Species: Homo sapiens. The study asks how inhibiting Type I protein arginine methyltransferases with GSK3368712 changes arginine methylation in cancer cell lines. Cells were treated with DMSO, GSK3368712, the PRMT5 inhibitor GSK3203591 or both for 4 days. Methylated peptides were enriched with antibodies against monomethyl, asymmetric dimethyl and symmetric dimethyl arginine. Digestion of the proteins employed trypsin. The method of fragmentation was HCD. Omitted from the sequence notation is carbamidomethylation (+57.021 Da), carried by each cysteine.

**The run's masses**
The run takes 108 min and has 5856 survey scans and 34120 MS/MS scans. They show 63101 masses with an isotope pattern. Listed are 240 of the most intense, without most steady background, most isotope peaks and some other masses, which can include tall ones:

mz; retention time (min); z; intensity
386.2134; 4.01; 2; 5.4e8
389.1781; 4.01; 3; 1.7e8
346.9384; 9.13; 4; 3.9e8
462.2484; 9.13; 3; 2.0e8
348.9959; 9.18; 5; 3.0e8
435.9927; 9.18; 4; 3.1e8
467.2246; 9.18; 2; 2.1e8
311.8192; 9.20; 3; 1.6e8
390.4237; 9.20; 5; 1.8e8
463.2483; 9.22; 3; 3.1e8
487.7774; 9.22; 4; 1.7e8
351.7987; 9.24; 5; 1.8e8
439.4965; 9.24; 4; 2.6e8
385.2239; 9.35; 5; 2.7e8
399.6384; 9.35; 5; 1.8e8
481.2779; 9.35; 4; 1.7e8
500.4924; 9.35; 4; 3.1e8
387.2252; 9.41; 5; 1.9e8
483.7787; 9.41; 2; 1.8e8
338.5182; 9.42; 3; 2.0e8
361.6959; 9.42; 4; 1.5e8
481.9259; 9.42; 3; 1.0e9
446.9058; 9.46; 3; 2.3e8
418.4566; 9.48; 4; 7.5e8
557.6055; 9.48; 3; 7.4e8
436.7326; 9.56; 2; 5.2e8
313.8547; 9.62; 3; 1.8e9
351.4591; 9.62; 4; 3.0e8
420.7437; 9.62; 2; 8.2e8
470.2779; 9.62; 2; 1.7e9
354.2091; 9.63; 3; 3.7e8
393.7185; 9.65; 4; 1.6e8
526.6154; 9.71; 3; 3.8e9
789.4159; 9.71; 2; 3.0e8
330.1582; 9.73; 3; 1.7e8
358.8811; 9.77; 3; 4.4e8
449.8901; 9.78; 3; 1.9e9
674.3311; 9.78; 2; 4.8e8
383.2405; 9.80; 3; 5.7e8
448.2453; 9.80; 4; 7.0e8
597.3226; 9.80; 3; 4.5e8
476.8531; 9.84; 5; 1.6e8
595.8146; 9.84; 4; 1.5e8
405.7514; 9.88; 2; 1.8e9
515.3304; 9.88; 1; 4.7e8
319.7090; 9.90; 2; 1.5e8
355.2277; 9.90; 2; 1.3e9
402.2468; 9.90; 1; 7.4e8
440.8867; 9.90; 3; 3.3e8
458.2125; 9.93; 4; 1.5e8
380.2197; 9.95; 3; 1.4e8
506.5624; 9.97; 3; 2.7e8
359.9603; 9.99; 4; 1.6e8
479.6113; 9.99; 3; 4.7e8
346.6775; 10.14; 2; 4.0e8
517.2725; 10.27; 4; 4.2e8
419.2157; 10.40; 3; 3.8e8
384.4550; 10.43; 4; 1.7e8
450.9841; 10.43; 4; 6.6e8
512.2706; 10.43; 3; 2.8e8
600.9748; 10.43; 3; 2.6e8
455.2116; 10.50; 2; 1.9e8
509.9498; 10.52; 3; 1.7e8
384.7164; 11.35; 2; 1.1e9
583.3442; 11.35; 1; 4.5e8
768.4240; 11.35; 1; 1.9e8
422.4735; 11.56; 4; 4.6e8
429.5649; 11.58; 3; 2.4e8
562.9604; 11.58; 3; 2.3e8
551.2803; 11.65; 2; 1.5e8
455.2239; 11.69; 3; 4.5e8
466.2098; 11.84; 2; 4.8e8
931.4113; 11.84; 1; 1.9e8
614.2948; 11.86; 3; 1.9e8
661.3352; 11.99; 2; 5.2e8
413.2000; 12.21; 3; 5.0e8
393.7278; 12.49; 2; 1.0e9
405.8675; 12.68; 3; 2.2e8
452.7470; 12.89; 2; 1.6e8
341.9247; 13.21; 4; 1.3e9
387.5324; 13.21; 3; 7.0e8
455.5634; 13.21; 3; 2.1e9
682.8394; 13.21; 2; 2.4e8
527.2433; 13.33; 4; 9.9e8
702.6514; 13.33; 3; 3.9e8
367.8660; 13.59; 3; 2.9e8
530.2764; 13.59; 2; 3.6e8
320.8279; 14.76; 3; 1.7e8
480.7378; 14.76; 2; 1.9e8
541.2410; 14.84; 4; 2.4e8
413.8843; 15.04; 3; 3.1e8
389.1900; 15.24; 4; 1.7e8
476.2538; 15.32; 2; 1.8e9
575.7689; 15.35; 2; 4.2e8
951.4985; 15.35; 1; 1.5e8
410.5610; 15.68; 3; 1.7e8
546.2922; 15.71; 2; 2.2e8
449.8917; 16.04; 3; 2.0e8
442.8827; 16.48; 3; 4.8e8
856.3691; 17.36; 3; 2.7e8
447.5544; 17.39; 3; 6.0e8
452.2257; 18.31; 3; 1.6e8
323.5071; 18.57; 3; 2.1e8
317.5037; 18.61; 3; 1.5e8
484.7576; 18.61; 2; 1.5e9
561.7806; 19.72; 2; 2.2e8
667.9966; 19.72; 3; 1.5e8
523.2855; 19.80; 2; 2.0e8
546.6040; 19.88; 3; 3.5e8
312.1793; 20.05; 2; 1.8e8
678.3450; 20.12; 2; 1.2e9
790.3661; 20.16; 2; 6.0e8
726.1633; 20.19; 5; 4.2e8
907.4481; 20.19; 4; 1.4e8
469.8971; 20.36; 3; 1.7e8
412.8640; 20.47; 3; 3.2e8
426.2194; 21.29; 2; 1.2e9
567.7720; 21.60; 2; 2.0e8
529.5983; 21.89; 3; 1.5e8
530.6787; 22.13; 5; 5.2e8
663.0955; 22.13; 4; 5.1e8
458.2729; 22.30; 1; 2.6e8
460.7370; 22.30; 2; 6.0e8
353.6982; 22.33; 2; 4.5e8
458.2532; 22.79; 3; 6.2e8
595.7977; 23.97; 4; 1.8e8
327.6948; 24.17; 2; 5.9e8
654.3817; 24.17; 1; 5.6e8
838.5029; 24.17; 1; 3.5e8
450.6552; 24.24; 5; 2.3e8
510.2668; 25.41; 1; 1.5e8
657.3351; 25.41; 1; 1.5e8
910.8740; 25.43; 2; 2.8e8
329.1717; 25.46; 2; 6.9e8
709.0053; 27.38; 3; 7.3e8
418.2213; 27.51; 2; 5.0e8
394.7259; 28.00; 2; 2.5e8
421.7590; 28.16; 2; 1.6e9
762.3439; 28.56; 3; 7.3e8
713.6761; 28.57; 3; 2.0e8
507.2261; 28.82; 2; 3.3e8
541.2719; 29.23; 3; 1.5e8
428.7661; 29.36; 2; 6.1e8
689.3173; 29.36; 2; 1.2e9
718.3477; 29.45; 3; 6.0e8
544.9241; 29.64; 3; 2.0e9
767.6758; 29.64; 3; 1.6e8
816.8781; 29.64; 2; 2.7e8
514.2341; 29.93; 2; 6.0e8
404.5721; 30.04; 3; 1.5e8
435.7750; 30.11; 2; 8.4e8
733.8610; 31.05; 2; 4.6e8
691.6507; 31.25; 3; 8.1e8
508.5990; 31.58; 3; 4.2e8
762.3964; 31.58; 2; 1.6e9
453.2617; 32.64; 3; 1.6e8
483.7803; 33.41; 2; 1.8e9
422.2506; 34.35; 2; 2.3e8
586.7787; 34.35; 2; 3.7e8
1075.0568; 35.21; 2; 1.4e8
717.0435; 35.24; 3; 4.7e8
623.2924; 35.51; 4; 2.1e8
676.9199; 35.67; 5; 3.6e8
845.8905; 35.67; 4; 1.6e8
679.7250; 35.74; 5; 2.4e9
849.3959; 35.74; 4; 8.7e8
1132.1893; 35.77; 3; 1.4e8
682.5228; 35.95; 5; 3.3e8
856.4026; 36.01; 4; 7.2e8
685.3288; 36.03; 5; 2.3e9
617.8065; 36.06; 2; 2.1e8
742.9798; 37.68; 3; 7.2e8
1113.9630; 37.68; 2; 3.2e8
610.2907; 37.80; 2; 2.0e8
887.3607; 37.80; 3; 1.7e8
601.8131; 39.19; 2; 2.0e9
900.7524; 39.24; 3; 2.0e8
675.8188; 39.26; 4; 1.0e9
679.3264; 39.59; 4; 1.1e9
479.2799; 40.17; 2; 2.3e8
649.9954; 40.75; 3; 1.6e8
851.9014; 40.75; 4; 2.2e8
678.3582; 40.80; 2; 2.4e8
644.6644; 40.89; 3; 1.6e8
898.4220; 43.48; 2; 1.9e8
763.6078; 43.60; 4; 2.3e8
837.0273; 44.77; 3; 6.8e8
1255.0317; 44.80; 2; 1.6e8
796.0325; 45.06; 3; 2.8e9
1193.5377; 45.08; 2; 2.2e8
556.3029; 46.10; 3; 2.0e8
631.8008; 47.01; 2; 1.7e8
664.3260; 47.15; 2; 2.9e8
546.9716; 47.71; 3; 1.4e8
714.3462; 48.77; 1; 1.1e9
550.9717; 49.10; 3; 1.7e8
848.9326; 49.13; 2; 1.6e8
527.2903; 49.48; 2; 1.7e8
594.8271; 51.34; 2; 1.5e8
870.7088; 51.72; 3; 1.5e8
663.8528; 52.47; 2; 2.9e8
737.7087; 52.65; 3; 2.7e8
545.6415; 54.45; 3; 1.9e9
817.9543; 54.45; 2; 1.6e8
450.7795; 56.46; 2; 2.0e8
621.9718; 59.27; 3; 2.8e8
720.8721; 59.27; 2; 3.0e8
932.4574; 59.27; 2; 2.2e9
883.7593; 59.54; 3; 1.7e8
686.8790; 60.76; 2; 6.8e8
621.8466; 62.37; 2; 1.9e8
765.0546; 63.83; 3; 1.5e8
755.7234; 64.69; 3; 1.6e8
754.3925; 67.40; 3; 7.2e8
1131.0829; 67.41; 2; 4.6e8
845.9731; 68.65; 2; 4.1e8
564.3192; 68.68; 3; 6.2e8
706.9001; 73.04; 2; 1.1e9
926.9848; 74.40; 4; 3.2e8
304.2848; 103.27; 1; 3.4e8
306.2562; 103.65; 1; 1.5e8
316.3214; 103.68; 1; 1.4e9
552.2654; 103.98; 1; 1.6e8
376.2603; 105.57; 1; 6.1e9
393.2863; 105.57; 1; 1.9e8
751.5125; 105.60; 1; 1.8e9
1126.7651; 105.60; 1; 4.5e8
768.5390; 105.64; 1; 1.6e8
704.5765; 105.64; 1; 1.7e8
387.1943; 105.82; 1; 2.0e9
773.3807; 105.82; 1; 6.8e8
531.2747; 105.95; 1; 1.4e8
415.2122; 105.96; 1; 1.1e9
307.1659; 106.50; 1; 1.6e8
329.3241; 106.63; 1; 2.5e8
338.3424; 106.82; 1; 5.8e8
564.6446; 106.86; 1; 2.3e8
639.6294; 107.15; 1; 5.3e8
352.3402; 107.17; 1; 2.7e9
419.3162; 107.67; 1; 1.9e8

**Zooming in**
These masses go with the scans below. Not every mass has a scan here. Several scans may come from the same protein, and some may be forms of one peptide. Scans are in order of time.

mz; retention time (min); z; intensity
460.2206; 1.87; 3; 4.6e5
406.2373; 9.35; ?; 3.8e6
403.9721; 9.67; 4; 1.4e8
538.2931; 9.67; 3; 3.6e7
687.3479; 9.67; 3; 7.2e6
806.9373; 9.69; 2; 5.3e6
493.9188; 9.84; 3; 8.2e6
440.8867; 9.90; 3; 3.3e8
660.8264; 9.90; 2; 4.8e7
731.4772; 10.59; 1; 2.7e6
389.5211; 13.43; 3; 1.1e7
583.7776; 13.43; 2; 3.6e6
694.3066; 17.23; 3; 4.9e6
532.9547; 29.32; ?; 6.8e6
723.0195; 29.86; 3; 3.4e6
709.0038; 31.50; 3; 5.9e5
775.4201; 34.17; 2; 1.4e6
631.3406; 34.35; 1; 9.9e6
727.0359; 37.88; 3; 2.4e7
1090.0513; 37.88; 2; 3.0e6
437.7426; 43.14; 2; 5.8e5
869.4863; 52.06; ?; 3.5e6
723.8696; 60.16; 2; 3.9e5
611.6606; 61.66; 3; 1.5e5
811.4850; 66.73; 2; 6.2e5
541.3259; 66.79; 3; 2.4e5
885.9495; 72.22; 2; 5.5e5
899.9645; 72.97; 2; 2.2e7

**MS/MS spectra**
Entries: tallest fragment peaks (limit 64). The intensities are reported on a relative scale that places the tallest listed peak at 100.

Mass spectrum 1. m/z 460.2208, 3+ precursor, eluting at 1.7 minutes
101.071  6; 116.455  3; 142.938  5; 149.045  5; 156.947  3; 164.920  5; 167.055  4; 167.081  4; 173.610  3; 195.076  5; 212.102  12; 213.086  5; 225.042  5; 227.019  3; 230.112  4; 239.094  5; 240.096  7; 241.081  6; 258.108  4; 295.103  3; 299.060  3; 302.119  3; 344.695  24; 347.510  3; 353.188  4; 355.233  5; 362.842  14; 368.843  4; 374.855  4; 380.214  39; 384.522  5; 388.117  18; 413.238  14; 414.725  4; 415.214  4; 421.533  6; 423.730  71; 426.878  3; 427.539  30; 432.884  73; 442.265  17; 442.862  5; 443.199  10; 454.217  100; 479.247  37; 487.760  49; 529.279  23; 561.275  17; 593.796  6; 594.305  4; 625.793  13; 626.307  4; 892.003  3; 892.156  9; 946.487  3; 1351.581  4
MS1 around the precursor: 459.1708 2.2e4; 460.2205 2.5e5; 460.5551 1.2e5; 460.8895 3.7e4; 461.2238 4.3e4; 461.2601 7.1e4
Ion assignments:
344.70: y6(2+)
380.21: y7(2+)
423.73: y8(2+)
487.76: y9(2+)
561.28: y10(2+)
625.79: y11(2+)
258.11: b2
414.73: y8-18(2+)
415.21: y8-17(2+)
479.25: y9-17(2+)
529.28: y10-64(2+)
593.80: y11-64(2+)
240.10: b2-18
241.08: b2-17
388.12: b3-17
101.07: a1
230.11: a2
454.22: precursor-18(3+)
Candidate: QEM(ox)QSAGSQR(me2)GR, 75%; QEM(ox)QSAGSQRGR(me2), 10%

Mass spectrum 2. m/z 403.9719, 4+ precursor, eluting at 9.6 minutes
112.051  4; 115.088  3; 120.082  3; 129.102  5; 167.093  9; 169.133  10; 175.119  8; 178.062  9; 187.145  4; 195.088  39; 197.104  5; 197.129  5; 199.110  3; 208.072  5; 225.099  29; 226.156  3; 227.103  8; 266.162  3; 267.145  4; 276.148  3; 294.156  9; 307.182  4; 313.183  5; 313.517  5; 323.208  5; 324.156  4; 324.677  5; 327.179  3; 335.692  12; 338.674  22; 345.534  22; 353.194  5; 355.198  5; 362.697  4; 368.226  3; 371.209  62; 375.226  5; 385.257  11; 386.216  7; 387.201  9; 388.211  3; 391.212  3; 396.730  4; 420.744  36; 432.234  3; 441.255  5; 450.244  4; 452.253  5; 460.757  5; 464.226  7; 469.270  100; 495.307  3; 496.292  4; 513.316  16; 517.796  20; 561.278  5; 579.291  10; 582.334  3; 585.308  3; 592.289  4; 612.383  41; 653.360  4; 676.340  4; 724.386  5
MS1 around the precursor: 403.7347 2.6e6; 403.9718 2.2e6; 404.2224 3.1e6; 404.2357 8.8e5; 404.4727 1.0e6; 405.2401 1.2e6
Ion assignments:
175.12: y1
307.18: y6(2+)
335.69: y7(2+)
371.21: y8(2+)
420.74: y9(2+)
469.27: y10(2+)
313.18: y10(3+)
517.80: y11(2+)
345.53: y11(3+)
225.10: b2
353.19: b3
450.24: b4
579.29: b5
676.34: b6
338.67: b6(2+)
387.20: b7(2+)
327.18: y7-17(2+)
724.39: y8-17
362.70: y8-17(2+)
460.76: y10-17(2+)
432.23: b4-18
561.28: b5-18
197.10: a2
169.13: int PV-28
197.13: int PV
199.11: int PE-28
226.16: int KP
227.10: int PE
266.16: int HK
324.16: int PEP
355.20: int KPE
452.25: int KPEP
313.52: y10(3+) iso1
Candidate: SHKPEPPVAGPGR(me)GGR, 98%

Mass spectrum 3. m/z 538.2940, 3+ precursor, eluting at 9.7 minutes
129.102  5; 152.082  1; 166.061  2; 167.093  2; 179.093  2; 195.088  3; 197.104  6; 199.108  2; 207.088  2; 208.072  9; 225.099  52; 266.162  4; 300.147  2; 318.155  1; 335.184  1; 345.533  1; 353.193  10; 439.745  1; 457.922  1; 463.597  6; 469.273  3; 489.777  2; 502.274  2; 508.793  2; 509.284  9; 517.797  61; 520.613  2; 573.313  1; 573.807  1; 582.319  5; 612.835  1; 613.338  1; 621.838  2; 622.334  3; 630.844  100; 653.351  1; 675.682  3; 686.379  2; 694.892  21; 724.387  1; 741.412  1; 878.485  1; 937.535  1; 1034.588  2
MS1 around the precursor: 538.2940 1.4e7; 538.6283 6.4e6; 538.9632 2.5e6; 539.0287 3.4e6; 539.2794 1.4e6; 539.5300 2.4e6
The same neutral mass as scan 2, in a different charge state and at about the same time. Shared peaks include scan 2's b2, b3, y10(2+) and y11(2+).
Ion assignments:
741.41: y8
937.54: y10
469.27: y10(2+)
1034.59: y11
517.80: y11(2+)
582.32: y12(2+)
630.84: y13(2+)
694.89: y14(2+)
463.60: y14(3+)
225.10: b2
353.19: b3
653.35: y7-17
724.39: y8-17
509.28: y11-17(2+)
573.31: y12-18(2+)
573.81: y12-17(2+)
621.84: y13-18(2+)
622.33: y13-17(2+)
686.38: y14-17(2+)
207.09: b2-18
335.18: b3-18
197.10: a2
266.16: int HK
Candidate: SHKPEPPVAGPGR(me)GGR, 80%; SHKPEPPVAGPGRGGR(me), 10%

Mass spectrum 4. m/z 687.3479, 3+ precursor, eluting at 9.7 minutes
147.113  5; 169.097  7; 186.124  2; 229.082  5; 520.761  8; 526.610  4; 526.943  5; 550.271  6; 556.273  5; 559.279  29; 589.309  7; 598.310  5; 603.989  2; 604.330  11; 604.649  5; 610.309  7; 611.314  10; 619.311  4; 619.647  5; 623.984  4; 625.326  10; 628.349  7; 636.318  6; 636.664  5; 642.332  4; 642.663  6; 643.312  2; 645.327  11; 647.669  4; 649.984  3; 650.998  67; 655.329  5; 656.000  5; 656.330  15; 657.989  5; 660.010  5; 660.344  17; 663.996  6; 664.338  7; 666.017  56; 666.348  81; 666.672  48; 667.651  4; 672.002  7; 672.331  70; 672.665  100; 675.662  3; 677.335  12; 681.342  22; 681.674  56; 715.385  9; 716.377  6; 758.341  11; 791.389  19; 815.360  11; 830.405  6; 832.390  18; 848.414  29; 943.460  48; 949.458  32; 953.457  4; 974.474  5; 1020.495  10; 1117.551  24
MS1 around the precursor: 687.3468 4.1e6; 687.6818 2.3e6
Ion assignments:
147.11: y1
791.39: y8
848.41: y9
949.46: y10
1020.50: y11
1117.55: y12
559.28: y12(2+)
625.33: y20(3+)
830.41: y9-18
550.27: y12-18(2+)
598.31: b13-17(2+)
681.34: precursor-18(3+)
681.67: precursor-17(3+)
Candidate: ADSSGR(me2)GAGK(me2)PATGPTNSSSAK, 30%

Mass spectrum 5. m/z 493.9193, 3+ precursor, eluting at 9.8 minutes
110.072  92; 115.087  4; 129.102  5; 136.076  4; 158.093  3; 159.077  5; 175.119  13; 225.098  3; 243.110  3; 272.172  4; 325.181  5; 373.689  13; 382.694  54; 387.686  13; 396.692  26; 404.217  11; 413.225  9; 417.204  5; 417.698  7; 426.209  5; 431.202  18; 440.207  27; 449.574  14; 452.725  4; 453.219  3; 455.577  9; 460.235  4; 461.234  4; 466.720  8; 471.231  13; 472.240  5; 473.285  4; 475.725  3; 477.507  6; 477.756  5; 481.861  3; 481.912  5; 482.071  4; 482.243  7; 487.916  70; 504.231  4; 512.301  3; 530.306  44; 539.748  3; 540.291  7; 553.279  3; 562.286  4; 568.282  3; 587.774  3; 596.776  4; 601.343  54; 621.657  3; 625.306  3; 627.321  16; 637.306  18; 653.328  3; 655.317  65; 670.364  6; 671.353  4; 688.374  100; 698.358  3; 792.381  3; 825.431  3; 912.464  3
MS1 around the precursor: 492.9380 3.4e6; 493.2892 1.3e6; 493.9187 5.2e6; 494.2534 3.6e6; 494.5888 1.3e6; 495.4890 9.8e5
Ion assignments:
175.12: y1
473.29: y4
530.31: y5
601.34: y6
688.37: y7
825.43: y8
413.23: y8(2+)
912.46: y9
562.29: y12(2+)
455.58: y14(3+)
471.23: b5
568.28: b6
655.32: b7
792.38: b8
396.69: b8(2+)
440.21: b9(2+)
475.73: b10(2+)
504.23: b11(2+)
539.75: b12(2+)
596.78: b13(2+)
653.33: b14(2+)
158.09: y1-17
670.36: y7-18
671.35: y7-17
404.22: y8-18(2+)
553.28: y12-18(2+)
453.22: b5-18
637.31: b7-18
387.69: b8-18(2+)
431.20: b9-18(2+)
466.72: b10-18(2+)
587.77: b13-18(2+)
159.08: a2
540.29: a6
627.32: a7
487.92: precursor-18(3+)
225.10: int SH
243.11: int GAN
110.07: immonium H
Candidate: DAR(me)GGPSHSAGANLR, 99%

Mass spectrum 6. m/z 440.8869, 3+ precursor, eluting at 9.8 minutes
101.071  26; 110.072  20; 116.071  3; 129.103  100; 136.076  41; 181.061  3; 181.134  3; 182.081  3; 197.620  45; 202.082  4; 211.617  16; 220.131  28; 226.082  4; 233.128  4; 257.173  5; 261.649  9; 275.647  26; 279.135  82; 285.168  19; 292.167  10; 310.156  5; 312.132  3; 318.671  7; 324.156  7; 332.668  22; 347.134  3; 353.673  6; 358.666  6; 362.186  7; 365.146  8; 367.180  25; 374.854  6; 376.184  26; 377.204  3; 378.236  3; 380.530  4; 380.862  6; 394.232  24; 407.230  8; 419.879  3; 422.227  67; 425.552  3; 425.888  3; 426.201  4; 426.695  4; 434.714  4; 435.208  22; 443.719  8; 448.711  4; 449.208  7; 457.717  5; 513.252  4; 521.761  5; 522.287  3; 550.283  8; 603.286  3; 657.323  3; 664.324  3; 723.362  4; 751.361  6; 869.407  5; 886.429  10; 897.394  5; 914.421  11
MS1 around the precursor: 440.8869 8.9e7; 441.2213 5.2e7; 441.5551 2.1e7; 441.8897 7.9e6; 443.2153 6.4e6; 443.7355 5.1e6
Ion assignments:
182.08: y1
279.14: y2
407.23: y3
657.32: y5
285.17: b3
422.23: b4
211.62: b4(2+)
550.28: b5
275.65: b5(2+)
664.32: b6
332.67: b6(2+)
751.36: b7
376.18: b7(2+)
914.42: b8
457.72: b8(2+)
521.76: b9(2+)
324.16: b6-17(2+)
367.18: b7-18(2+)
897.39: b8-17
448.71: b8-18(2+)
449.21: b8-17(2+)
513.25: b9-17(2+)
257.17: a3
394.23: a4
522.29: a5
723.36: a7
886.43: a8
435.21: precursor-17(3+)
202.08: int NS
292.17: int YK
347.13: int NSY-18
365.15: int NSY
101.07: immonium Q
110.07: immonium H
136.08: immonium Y
Candidate: R(me)GGHQNSYKPY, 99%

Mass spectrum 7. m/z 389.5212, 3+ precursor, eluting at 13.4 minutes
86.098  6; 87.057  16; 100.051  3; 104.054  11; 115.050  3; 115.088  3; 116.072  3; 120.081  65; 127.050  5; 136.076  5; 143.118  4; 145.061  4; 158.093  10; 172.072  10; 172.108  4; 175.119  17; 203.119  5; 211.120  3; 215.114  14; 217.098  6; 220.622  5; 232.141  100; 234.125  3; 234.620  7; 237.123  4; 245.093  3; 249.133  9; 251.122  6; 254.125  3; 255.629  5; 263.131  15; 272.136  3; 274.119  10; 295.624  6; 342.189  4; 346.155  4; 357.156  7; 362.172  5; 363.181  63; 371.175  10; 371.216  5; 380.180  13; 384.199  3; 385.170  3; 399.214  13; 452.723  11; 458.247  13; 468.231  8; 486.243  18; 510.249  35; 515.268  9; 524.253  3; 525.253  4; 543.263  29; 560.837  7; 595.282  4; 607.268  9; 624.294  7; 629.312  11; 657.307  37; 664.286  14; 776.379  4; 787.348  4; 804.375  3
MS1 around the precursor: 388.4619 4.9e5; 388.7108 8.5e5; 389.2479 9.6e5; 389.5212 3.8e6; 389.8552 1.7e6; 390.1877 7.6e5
Ion assignments:
175.12: y1
232.14: y2
363.18: y3
510.25: y4
255.63: y4(2+)
624.29: y5
342.19: b4
399.21: b5
486.24: b6
543.26: b7
272.14: b7(2+)
657.31: b8
804.38: b9
158.09: y1-17
215.11: y2-17
346.16: y3-17
607.27: y5-17
664.29: y6-17
211.12: b2-17
468.23: b6-18
234.62: b6-18(2+)
525.25: b7-18
263.13: b7-18(2+)
787.35: b9-17
371.22: a5
458.25: a6
515.27: a7
629.31: a8
776.38: a9
115.05: int GG
127.05: int GS-18
145.06: int GS
172.07: int GN
87.06: immonium N
104.05: immonium M
120.08: immonium F
Candidate: GR(me)GGGSGNFMGR, 99%

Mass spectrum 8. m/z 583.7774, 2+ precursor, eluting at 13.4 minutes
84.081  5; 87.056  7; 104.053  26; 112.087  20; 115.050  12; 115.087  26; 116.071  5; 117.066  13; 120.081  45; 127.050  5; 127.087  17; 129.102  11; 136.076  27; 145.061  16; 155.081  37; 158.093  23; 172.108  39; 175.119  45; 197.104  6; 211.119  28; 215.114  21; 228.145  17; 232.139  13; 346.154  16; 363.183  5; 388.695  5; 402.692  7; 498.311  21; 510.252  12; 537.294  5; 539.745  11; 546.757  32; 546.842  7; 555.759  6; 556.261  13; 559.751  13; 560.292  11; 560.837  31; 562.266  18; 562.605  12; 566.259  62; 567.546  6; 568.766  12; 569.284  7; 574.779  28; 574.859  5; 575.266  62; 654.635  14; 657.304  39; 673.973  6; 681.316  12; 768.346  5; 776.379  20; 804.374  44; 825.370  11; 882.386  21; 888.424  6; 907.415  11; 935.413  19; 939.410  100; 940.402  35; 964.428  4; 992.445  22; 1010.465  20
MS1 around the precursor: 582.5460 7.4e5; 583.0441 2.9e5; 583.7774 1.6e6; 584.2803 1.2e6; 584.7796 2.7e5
Same neutral mass as scan 7, in a different charge state and at about the same time. Shared peaks include that scan's b8, b9, y1, y2, y3 and y4.
Ion assignments:
175.12: y1
232.14: y2
363.18: y3
510.25: y4
681.32: y6
768.35: y7
825.37: y8
882.39: y9
939.41: y10
228.15: b2
657.30: b8
804.37: b9
402.69: b9(2+)
935.41: b10
992.45: b11
158.09: y1-17
215.11: y2-17
346.15: y3-17
546.76: y11-17(2+)
211.12: b2-17
776.38: a9
907.42: a10
574.78: precursor-18(2+)
575.27: precursor-17(2+)
115.05: int GG
117.07: int GS-28
127.05: int GS-18
145.06: int GS
87.06: immonium N
104.05: immonium M
112.09: immonium R-17
120.08: immonium F
Candidate: GR(me)GGGSGNFMGR, 99%

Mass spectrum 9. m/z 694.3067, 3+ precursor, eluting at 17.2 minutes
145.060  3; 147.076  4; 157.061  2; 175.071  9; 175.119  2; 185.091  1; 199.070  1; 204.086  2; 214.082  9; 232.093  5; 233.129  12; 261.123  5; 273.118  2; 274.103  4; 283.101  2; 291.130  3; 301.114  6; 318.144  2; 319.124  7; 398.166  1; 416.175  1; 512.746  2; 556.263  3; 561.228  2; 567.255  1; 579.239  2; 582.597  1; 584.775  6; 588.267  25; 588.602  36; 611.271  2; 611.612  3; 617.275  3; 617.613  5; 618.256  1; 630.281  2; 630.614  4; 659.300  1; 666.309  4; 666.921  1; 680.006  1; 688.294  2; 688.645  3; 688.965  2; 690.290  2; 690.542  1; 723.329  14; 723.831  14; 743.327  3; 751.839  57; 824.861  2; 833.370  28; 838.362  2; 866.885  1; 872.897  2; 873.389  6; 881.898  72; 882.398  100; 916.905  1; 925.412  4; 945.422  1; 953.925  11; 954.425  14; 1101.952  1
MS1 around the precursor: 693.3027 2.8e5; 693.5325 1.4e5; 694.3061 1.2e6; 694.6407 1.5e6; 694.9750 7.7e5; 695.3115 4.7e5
Ion assignments:
175.12: y1
512.75: y11(2+)
556.26: y12(2+)
584.78: y13(2+)
666.31: y14(2+)
723.33: y16(2+)
751.84: y17(2+)
833.37: y18(2+)
881.90: y19(2+)
925.41: y20(2+)
617.28: y20(3+)
953.93: y21(2+)
175.07: b2
232.09: b3
319.12: b4
416.18: b5
579.24: b6
743.33: y17-17(2+)
824.86: y18-17(2+)
872.90: y19-18(2+)
873.39: y19-17(2+)
916.91: y20-17(2+)
157.06: b2-18
214.08: b3-18
301.11: b4-18
398.17: b5-18
561.23: b6-18
618.26: b7-18
147.08: a2
291.13: a4
688.29: precursor-18(3+)
145.06: int SG
185.09: int SP
233.13: int PY-28
261.12: int PY
318.14: int PYG
617.61: y20(3+) iso1
723.83: y16(2+) iso1
882.40: y19(2+) iso1
954.43: y21(2+) iso1
Candidate: SSGSPYGGGYGSGGGSGGYGSR(me)R, 98%

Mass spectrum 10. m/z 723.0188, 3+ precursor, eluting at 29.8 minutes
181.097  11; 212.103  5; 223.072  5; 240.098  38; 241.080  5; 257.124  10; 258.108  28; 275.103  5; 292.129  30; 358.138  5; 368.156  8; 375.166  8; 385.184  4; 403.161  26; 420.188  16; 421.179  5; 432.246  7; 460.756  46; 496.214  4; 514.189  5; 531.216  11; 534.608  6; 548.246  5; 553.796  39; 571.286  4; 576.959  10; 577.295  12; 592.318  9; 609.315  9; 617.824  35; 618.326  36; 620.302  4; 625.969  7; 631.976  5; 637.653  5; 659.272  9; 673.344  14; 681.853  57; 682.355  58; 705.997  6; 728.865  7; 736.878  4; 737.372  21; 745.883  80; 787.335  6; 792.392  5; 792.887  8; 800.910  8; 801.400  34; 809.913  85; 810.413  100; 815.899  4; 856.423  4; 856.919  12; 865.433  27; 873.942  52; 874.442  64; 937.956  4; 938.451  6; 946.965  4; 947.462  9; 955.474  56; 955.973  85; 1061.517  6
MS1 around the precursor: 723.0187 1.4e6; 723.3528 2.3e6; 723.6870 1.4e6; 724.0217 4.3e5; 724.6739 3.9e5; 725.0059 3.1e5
Ion assignments:
592.32: y6
432.25: y8(2+)
460.76: y9(2+)
553.80: y10(2+)
617.82: y11(2+)
681.85: y12(2+)
745.88: y13(2+)
809.91: y14(2+)
873.94: y15(2+)
955.47: y16(2+)
258.11: b2
609.32: y11-17(2+)
673.34: y12-17(2+)
736.88: y13-18(2+)
737.37: y13-17(2+)
800.91: y14-18(2+)
801.40: y14-17(2+)
865.43: y15-17(2+)
946.97: y16-17(2+)
240.10: b2-18
241.08: b2-17
403.16: b3-18
531.22: b4-18
659.27: b5-18
787.34: b6-18
257.12: int QQ
292.13: int QY
385.18: int QQQ
420.19: int QYQ
548.25: int QYQQ
618.33: y11(2+) iso1
682.36: y12(2+) iso1
810.41: y14(2+) iso1
874.44: y15(2+) iso1
947.46: y16-17(2+) iso1
955.97: y16(2+) iso1
Candidate: EQYQQQQQWGSR(me2)GGFAGR(me2), 85%

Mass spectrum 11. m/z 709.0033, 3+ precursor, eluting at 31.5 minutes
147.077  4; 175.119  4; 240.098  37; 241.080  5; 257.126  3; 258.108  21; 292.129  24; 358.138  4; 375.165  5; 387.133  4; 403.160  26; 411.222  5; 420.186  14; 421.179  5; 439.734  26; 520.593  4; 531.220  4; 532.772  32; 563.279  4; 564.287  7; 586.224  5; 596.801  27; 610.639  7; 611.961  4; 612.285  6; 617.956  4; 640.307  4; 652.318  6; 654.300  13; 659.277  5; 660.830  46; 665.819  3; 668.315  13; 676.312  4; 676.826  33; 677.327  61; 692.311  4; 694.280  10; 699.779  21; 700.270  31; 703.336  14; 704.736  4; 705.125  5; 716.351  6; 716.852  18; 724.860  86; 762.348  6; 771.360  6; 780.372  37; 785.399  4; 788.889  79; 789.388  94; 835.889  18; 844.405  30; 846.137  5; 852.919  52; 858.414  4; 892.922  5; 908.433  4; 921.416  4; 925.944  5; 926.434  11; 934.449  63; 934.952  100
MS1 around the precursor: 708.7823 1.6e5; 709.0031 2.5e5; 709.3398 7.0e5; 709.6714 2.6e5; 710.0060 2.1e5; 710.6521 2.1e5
Against scan 10, the neutral mass is about 42.05 Da lighter. Shared peaks include scan 10's b2. Moved by the same mass, divided by the ion's charge: scan 10's y8(2+) to 411.22, y9(2+) to 439.73, y10(2+) to 532.77, y11(2+) to 596.80, y12(2+) to 660.83.
Ion assignments:
175.12: y1
564.29: y6
411.22: y8(2+)
439.73: y9(2+)
532.77: y10(2+)
596.80: y11(2+)
660.83: y12(2+)
724.86: y13(2+)
788.89: y14(2+)
852.92: y15(2+)
934.45: y16(2+)
258.11: b2
652.32: y12-17(2+)
716.35: y13-17(2+)
780.37: y14-17(2+)
844.41: y15-17(2+)
925.94: y16-17(2+)
240.10: b2-18
241.08: b2-17
403.16: b3-18
531.22: b4-18
659.28: b5-18
257.13: int QQ
292.13: int QY
420.19: int QYQ
789.39: y14(2+) iso1
934.95: y16(2+) iso1
Candidate: EQYQQQQQWGSR(me)GGFAGR, 99%

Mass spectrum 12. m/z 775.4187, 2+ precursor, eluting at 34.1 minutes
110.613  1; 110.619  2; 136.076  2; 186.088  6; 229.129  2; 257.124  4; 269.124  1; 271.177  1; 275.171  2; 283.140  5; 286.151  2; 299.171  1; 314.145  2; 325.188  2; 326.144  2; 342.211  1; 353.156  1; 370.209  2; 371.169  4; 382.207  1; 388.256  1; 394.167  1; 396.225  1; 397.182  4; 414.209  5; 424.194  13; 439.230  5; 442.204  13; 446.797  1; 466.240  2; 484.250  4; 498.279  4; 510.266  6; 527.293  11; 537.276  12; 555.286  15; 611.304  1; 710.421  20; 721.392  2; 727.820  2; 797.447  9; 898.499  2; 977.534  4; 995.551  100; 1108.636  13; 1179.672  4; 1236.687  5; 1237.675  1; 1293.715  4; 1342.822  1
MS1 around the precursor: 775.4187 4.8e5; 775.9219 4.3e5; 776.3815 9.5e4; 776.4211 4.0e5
Ion assignments:
275.17: y3
388.26: y4
710.42: y8
797.45: y9
898.50: y10
995.55: y11
498.28: y11(2+)
1108.64: y12
1179.67: y13
1236.69: y14
1293.72: y15
186.09: b3
257.12: b4
314.15: b5
371.17: b6
442.20: b7
555.29: b8
977.53: y11-18
353.16: b6-18
424.19: b7-18
537.28: b8-18
229.13: a4
286.15: a5
414.21: a7
527.29: a8
299.17: int GGAL
Candidate: GGAAGGALPTSPGPALGAK, 99%

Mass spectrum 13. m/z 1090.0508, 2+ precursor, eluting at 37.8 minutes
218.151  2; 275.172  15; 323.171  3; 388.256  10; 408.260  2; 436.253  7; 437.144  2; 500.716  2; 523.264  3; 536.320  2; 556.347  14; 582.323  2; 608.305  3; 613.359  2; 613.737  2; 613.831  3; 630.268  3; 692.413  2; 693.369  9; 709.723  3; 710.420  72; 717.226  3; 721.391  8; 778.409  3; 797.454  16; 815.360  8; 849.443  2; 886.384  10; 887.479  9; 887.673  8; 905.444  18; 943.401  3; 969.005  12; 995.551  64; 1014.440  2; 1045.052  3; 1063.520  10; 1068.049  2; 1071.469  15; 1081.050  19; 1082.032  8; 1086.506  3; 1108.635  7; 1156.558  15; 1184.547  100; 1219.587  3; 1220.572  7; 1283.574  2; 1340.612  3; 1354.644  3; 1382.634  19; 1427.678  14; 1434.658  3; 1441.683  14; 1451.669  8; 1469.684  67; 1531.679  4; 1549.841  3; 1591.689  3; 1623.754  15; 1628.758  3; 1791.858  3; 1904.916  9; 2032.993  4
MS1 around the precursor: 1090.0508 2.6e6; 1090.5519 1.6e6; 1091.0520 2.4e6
Compared with scan 12, the neutral mass is about 629.26 Da heavier. The peaks in common include scan 12's y3, y4, y8, y9, y11 and y12. Shifted by that mass: scan 12's b4 to 886.38 (b9 here), b5 to 943.40 (b10 here), b7 to 1071.47 (b12 here), b8 to 1184.55 (b13 here).
Ion assignments:
218.15: y2
275.17: y3
388.26: y4
556.35: y6
613.36: y7
710.42: y8
797.45: y9
995.55: y11
1108.64: y12
1549.84: y19
969.01: y22(2+)
630.27: b5
886.38: b9
943.40: b10
1071.47: b12
1184.55: b13
1382.63: b15
1469.68: b16
1623.75: b18
1791.86: b20
1904.92: b21
2032.99: b23
1451.67: b16-18
1156.56: a13
1441.68: a16
1081.05: precursor-18(2+)
323.17: int PGPA
436.25: int PGPAL
Candidate: (ac)-AECGR(me)GGAAGGALPTSPGPALGAK, 99%

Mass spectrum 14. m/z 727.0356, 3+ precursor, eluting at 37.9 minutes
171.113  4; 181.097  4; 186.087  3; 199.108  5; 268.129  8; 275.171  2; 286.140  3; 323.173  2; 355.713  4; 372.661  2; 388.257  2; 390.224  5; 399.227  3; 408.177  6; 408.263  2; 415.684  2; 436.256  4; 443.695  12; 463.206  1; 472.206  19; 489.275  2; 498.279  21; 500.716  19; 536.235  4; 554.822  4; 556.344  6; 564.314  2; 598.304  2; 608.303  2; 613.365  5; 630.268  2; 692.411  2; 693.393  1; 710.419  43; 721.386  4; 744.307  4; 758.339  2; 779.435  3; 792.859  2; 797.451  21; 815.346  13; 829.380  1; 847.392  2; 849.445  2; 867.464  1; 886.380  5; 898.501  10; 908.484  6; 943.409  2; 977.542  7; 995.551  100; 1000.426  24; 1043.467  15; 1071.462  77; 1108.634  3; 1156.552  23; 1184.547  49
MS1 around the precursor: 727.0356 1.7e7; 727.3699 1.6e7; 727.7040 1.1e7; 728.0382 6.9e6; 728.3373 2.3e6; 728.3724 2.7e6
Same neutral mass as scan 13, at another charge and at about the same time. Shared peaks include that scan's y3, y4, y6, y7, y8, y9, y11 and y12.
Ion assignments:
275.17: y3
388.26: y4
556.34: y6
613.37: y7
710.42: y8
355.71: y8(2+)
797.45: y9
399.23: y9(2+)
898.50: y10
995.55: y11
498.28: y11(2+)
1108.63: y12
554.82: y12(2+)
630.27: b5
744.31: b7
372.66: b7(2+)
815.35: b8
408.18: b8(2+)
886.38: b9
443.70: b9(2+)
943.41: b10
472.21: b10(2+)
1000.43: b11
500.72: b11(2+)
1071.46: b12
536.24: b12(2+)
1184.55: b13
693.39: y8-17
779.44: y9-18
390.22: y9-18(2+)
977.54: y11-18
489.28: y11-18(2+)
1043.47: a12
1156.55: a13
171.11: int LG
181.10: int PT-18
186.09: int GGA
199.11: int PT
268.13: int PTS-18
286.14: int PTS
323.17: int PGPA
436.26: int PGPAL
Candidate: (ac)-AECGR(me)GGAAGGALPTSPGPALGAK, 99%

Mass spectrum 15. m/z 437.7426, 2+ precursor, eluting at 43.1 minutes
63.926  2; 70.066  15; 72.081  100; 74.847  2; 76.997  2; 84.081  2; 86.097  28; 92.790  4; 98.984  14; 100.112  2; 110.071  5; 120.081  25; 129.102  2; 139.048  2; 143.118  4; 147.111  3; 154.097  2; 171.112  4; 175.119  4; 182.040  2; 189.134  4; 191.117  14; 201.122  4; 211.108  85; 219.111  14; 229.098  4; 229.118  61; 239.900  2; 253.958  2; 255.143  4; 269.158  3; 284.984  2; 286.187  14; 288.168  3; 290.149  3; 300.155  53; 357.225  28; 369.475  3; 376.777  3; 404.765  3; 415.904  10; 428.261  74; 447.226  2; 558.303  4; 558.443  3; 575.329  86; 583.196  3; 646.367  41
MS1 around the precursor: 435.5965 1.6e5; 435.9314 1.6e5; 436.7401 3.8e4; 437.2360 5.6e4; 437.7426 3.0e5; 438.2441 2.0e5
Ion assignments:
189.13: y1
286.19: y2
357.23: y3
428.26: y4
575.33: y5
288.17: y5(2+)
646.37: y6
229.12: b2
300.16: b3
447.23: b4
269.16: y2-17
558.30: y5-17
211.11: b2-18
201.12: a2
143.12: int VA-28
171.11: int VA
191.12: int AF-28
219.11: int AF
290.15: int AFA
70.07: immonium P
72.08: immonium V
120.08: immonium F
Candidate: (ac)-SVAFAAPR(me), 99%

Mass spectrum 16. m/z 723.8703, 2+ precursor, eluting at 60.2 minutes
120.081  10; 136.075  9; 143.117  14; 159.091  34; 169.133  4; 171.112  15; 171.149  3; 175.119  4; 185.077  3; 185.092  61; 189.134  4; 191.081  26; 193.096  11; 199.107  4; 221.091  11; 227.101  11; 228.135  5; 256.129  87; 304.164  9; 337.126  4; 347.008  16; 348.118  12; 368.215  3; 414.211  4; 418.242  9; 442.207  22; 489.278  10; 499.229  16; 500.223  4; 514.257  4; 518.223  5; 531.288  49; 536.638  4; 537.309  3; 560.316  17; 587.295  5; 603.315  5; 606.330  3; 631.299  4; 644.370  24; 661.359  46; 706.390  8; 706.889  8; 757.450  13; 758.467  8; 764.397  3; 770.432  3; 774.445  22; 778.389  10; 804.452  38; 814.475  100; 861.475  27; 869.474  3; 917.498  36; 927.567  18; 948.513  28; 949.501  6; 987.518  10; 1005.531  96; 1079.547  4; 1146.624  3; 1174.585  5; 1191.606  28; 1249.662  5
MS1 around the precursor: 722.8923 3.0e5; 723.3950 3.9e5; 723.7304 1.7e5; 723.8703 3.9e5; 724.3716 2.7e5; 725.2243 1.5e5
Ion assignments:
189.13: y1
418.24: y3
489.28: y4
560.32: y5
661.36: y6
774.45: y7
861.48: y8
948.51: y9
1005.53: y10
1191.61: y11
185.09: b2
256.13: b3
442.21: b4
499.23: b5
987.52: y10-18
1174.59: y11-17
228.14: a3
414.21: a4
159.09: immonium W
Candidate: (ac)-AAAWGSSLTAATQR(me), 99%

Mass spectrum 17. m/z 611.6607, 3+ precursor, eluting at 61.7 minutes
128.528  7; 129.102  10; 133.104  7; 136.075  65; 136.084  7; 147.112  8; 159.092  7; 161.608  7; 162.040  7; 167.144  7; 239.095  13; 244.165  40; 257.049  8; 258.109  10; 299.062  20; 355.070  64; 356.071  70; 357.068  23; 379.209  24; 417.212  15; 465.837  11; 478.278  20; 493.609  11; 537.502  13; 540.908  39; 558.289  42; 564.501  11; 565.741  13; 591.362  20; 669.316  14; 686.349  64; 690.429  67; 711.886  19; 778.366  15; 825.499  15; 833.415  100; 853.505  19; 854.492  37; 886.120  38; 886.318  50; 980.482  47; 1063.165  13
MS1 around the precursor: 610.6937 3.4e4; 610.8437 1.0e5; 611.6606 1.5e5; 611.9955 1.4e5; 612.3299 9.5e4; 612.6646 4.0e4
Ion assignments:
147.11: y1
244.17: y2
558.29: y5
686.35: y6
833.42: y7
417.21: y7(2+)
980.48: y8
379.21: b3
478.28: b4
591.36: b5
690.43: b6
129.10: y1-18
669.32: y6-17
136.08: immonium Y
Candidate: LQHVLVYFFQNEAPK, 99%

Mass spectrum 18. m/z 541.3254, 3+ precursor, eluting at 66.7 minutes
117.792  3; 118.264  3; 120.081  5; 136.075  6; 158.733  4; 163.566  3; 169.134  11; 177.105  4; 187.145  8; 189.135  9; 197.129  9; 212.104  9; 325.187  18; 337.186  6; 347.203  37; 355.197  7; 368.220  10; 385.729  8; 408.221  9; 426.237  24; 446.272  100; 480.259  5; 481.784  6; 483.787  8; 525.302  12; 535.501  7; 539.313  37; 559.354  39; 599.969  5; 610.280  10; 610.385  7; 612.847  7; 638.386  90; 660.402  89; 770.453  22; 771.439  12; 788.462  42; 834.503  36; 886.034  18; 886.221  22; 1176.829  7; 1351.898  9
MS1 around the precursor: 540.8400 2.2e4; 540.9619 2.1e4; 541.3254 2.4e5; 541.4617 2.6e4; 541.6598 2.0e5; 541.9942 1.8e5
Ion assignments:
189.14: y1
347.20: y3
446.27: y4
559.35: y5
660.40: y6
788.46: y7
197.13: b2
525.30: b6
638.39: b7
834.50: b9
770.45: y7-18
771.44: y7-17
385.73: y7-18(2+)
483.79: y9-18(2+)
169.13: a2
325.19: int PVQ
355.20: int PGSI
426.24: int PVQT
Candidate: VPGSIALPVQTLVSAR(me), 99%

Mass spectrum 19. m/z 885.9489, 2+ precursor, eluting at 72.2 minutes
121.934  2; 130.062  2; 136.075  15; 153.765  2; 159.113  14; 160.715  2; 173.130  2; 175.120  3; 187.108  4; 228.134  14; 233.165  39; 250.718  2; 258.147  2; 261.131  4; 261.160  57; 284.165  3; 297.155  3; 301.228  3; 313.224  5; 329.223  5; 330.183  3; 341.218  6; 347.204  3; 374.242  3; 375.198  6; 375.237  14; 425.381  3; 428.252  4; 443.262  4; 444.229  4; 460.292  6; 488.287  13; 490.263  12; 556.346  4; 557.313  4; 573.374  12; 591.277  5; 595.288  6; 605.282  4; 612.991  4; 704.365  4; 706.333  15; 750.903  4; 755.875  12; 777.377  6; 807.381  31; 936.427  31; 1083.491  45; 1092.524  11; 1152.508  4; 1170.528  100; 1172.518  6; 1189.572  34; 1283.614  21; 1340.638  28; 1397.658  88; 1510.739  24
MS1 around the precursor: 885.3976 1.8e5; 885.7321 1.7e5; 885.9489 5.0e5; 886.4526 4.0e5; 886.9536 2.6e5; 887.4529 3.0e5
Ion assignments:
175.12: y1
375.24: y3
490.26: y4
605.28: y5
706.33: y6
807.38: y7
936.43: y8
1083.49: y9
1170.53: y10
1283.61: y11
1340.64: y12
1397.66: y13
1510.74: y14
755.88: y14(2+)
261.16: b2
374.24: b3
488.29: b5
1152.51: y10-18
233.17: a2
460.29: a5
228.13: int IGG
258.15: int GLS
341.22: int IGGL
Candidate: LFIGGLSFETTDDSLR, 99%

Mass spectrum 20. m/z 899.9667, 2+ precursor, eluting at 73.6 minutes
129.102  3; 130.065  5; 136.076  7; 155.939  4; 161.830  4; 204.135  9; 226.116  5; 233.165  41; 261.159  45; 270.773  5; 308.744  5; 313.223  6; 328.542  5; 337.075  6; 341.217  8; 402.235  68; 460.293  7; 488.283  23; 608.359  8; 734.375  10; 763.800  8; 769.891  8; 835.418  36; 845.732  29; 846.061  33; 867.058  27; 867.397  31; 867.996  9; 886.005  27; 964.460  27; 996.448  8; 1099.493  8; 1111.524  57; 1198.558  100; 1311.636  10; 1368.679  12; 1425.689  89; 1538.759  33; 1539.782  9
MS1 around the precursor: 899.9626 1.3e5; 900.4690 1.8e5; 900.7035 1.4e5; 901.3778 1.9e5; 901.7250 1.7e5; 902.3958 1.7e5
Ion assignments:
734.38: y6
835.42: y7
964.46: y8
1111.52: y9
1198.56: y10
1311.64: y11
1368.68: y12
1425.69: y13
1538.76: y14
769.89: y14(2+)
261.16: b2
488.28: b5
233.17: a2
460.29: a5
341.22: int IGGL
Candidate: LFIGGLSFETTEESLR, 85%

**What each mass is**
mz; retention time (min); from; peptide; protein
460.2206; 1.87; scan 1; QEM(ox)QSAGSQR(me2)GR (site uncertain); HNRNPA3
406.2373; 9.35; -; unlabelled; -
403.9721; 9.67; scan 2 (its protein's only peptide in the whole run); SHKPEPPVAGPGR(me)GGR; WDR70 (rests on one peptide)
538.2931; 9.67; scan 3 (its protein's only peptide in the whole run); SHKPEPPVAGPGR(me)GGR (site uncertain); WDR70 (rests on one peptide)
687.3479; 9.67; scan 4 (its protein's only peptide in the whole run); ADSSGR(me2)GAGK(me2)PATGPTNSSSAK (only a guess); HAUS8, if the peptide is right (rests on one peptide)
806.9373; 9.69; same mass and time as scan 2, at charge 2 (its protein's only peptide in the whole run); SHKPEPPVAGPGR(me)GGR; WDR70 (rests on one peptide)
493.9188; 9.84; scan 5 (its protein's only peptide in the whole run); DAR(me)GGPSHSAGANLR; ANKZF1 (rests on one peptide)
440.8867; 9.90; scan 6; R(me)GGHQNSYKPY; HNRNPD
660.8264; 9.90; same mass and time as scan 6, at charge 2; R(me)GGHQNSYKPY; HNRNPD
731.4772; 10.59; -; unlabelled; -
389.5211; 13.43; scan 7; GR(me)GGGSGNFMGR; HNRNPA3
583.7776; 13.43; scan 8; GR(me)GGGSGNFMGR; HNRNPA3
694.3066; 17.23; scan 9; SSGSPYGGGYGSGGGSGGYGSR(me)R; HNRNPA3
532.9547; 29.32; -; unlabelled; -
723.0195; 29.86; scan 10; EQYQQQQQWGSR(me2)GGFAGR(me2); HNRNPD
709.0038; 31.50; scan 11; EQYQQQQQWGSR(me)GGFAGR; HNRNPD
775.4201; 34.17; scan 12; GGAAGGALPTSPGPALGAK; PLCL2
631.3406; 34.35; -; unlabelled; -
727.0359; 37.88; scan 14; (ac)-AECGR(me)GGAAGGALPTSPGPALGAK; PLCL2
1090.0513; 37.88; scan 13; (ac)-AECGR(me)GGAAGGALPTSPGPALGAK; PLCL2
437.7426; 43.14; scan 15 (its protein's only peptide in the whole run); (ac)-SVAFAAPR(me); SS18 (rests on one peptide)
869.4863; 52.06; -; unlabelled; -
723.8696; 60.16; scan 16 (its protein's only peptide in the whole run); (ac)-AAAWGSSLTAATQR(me); ISCA2 (rests on one peptide)
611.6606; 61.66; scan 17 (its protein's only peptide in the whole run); LQHVLVYFFQNEAPK; USP28 (rests on one peptide)
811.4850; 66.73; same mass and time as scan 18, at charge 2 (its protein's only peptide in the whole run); VPGSIALPVQTLVSAR(me); TAF6 (rests on one peptide)
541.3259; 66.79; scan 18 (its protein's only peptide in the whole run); VPGSIALPVQTLVSAR(me); TAF6 (rests on one peptide)
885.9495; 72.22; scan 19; LFIGGLSFETTDDSLR; HNRNPA3
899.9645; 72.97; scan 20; LFIGGLSFETTEESLR; HNRNPA2B1

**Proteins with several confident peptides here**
- Scans 1, 7, 8, 9 and 19: 4 peptides of Heterogeneous nuclear ribonucleoprotein A3 (HNRNPA3, P51991). These scans cover residues 37-52, 205-226 and 355-377 of its 378 residues.
- Scans 6, 10 and 11: 2 peptides of Heterogeneous nuclear ribonucleoprotein D0 (HNRNPD, Q14103). These scans cover residues 261-278 and 345-355 of its 355 residues.
- Scans 12, 13 and 14: 2 peptides of Inactive phospholipase C-like protein 2 (PLCL2, Q9UPR0). These scans cover residues 2-25 of its 1127 residues.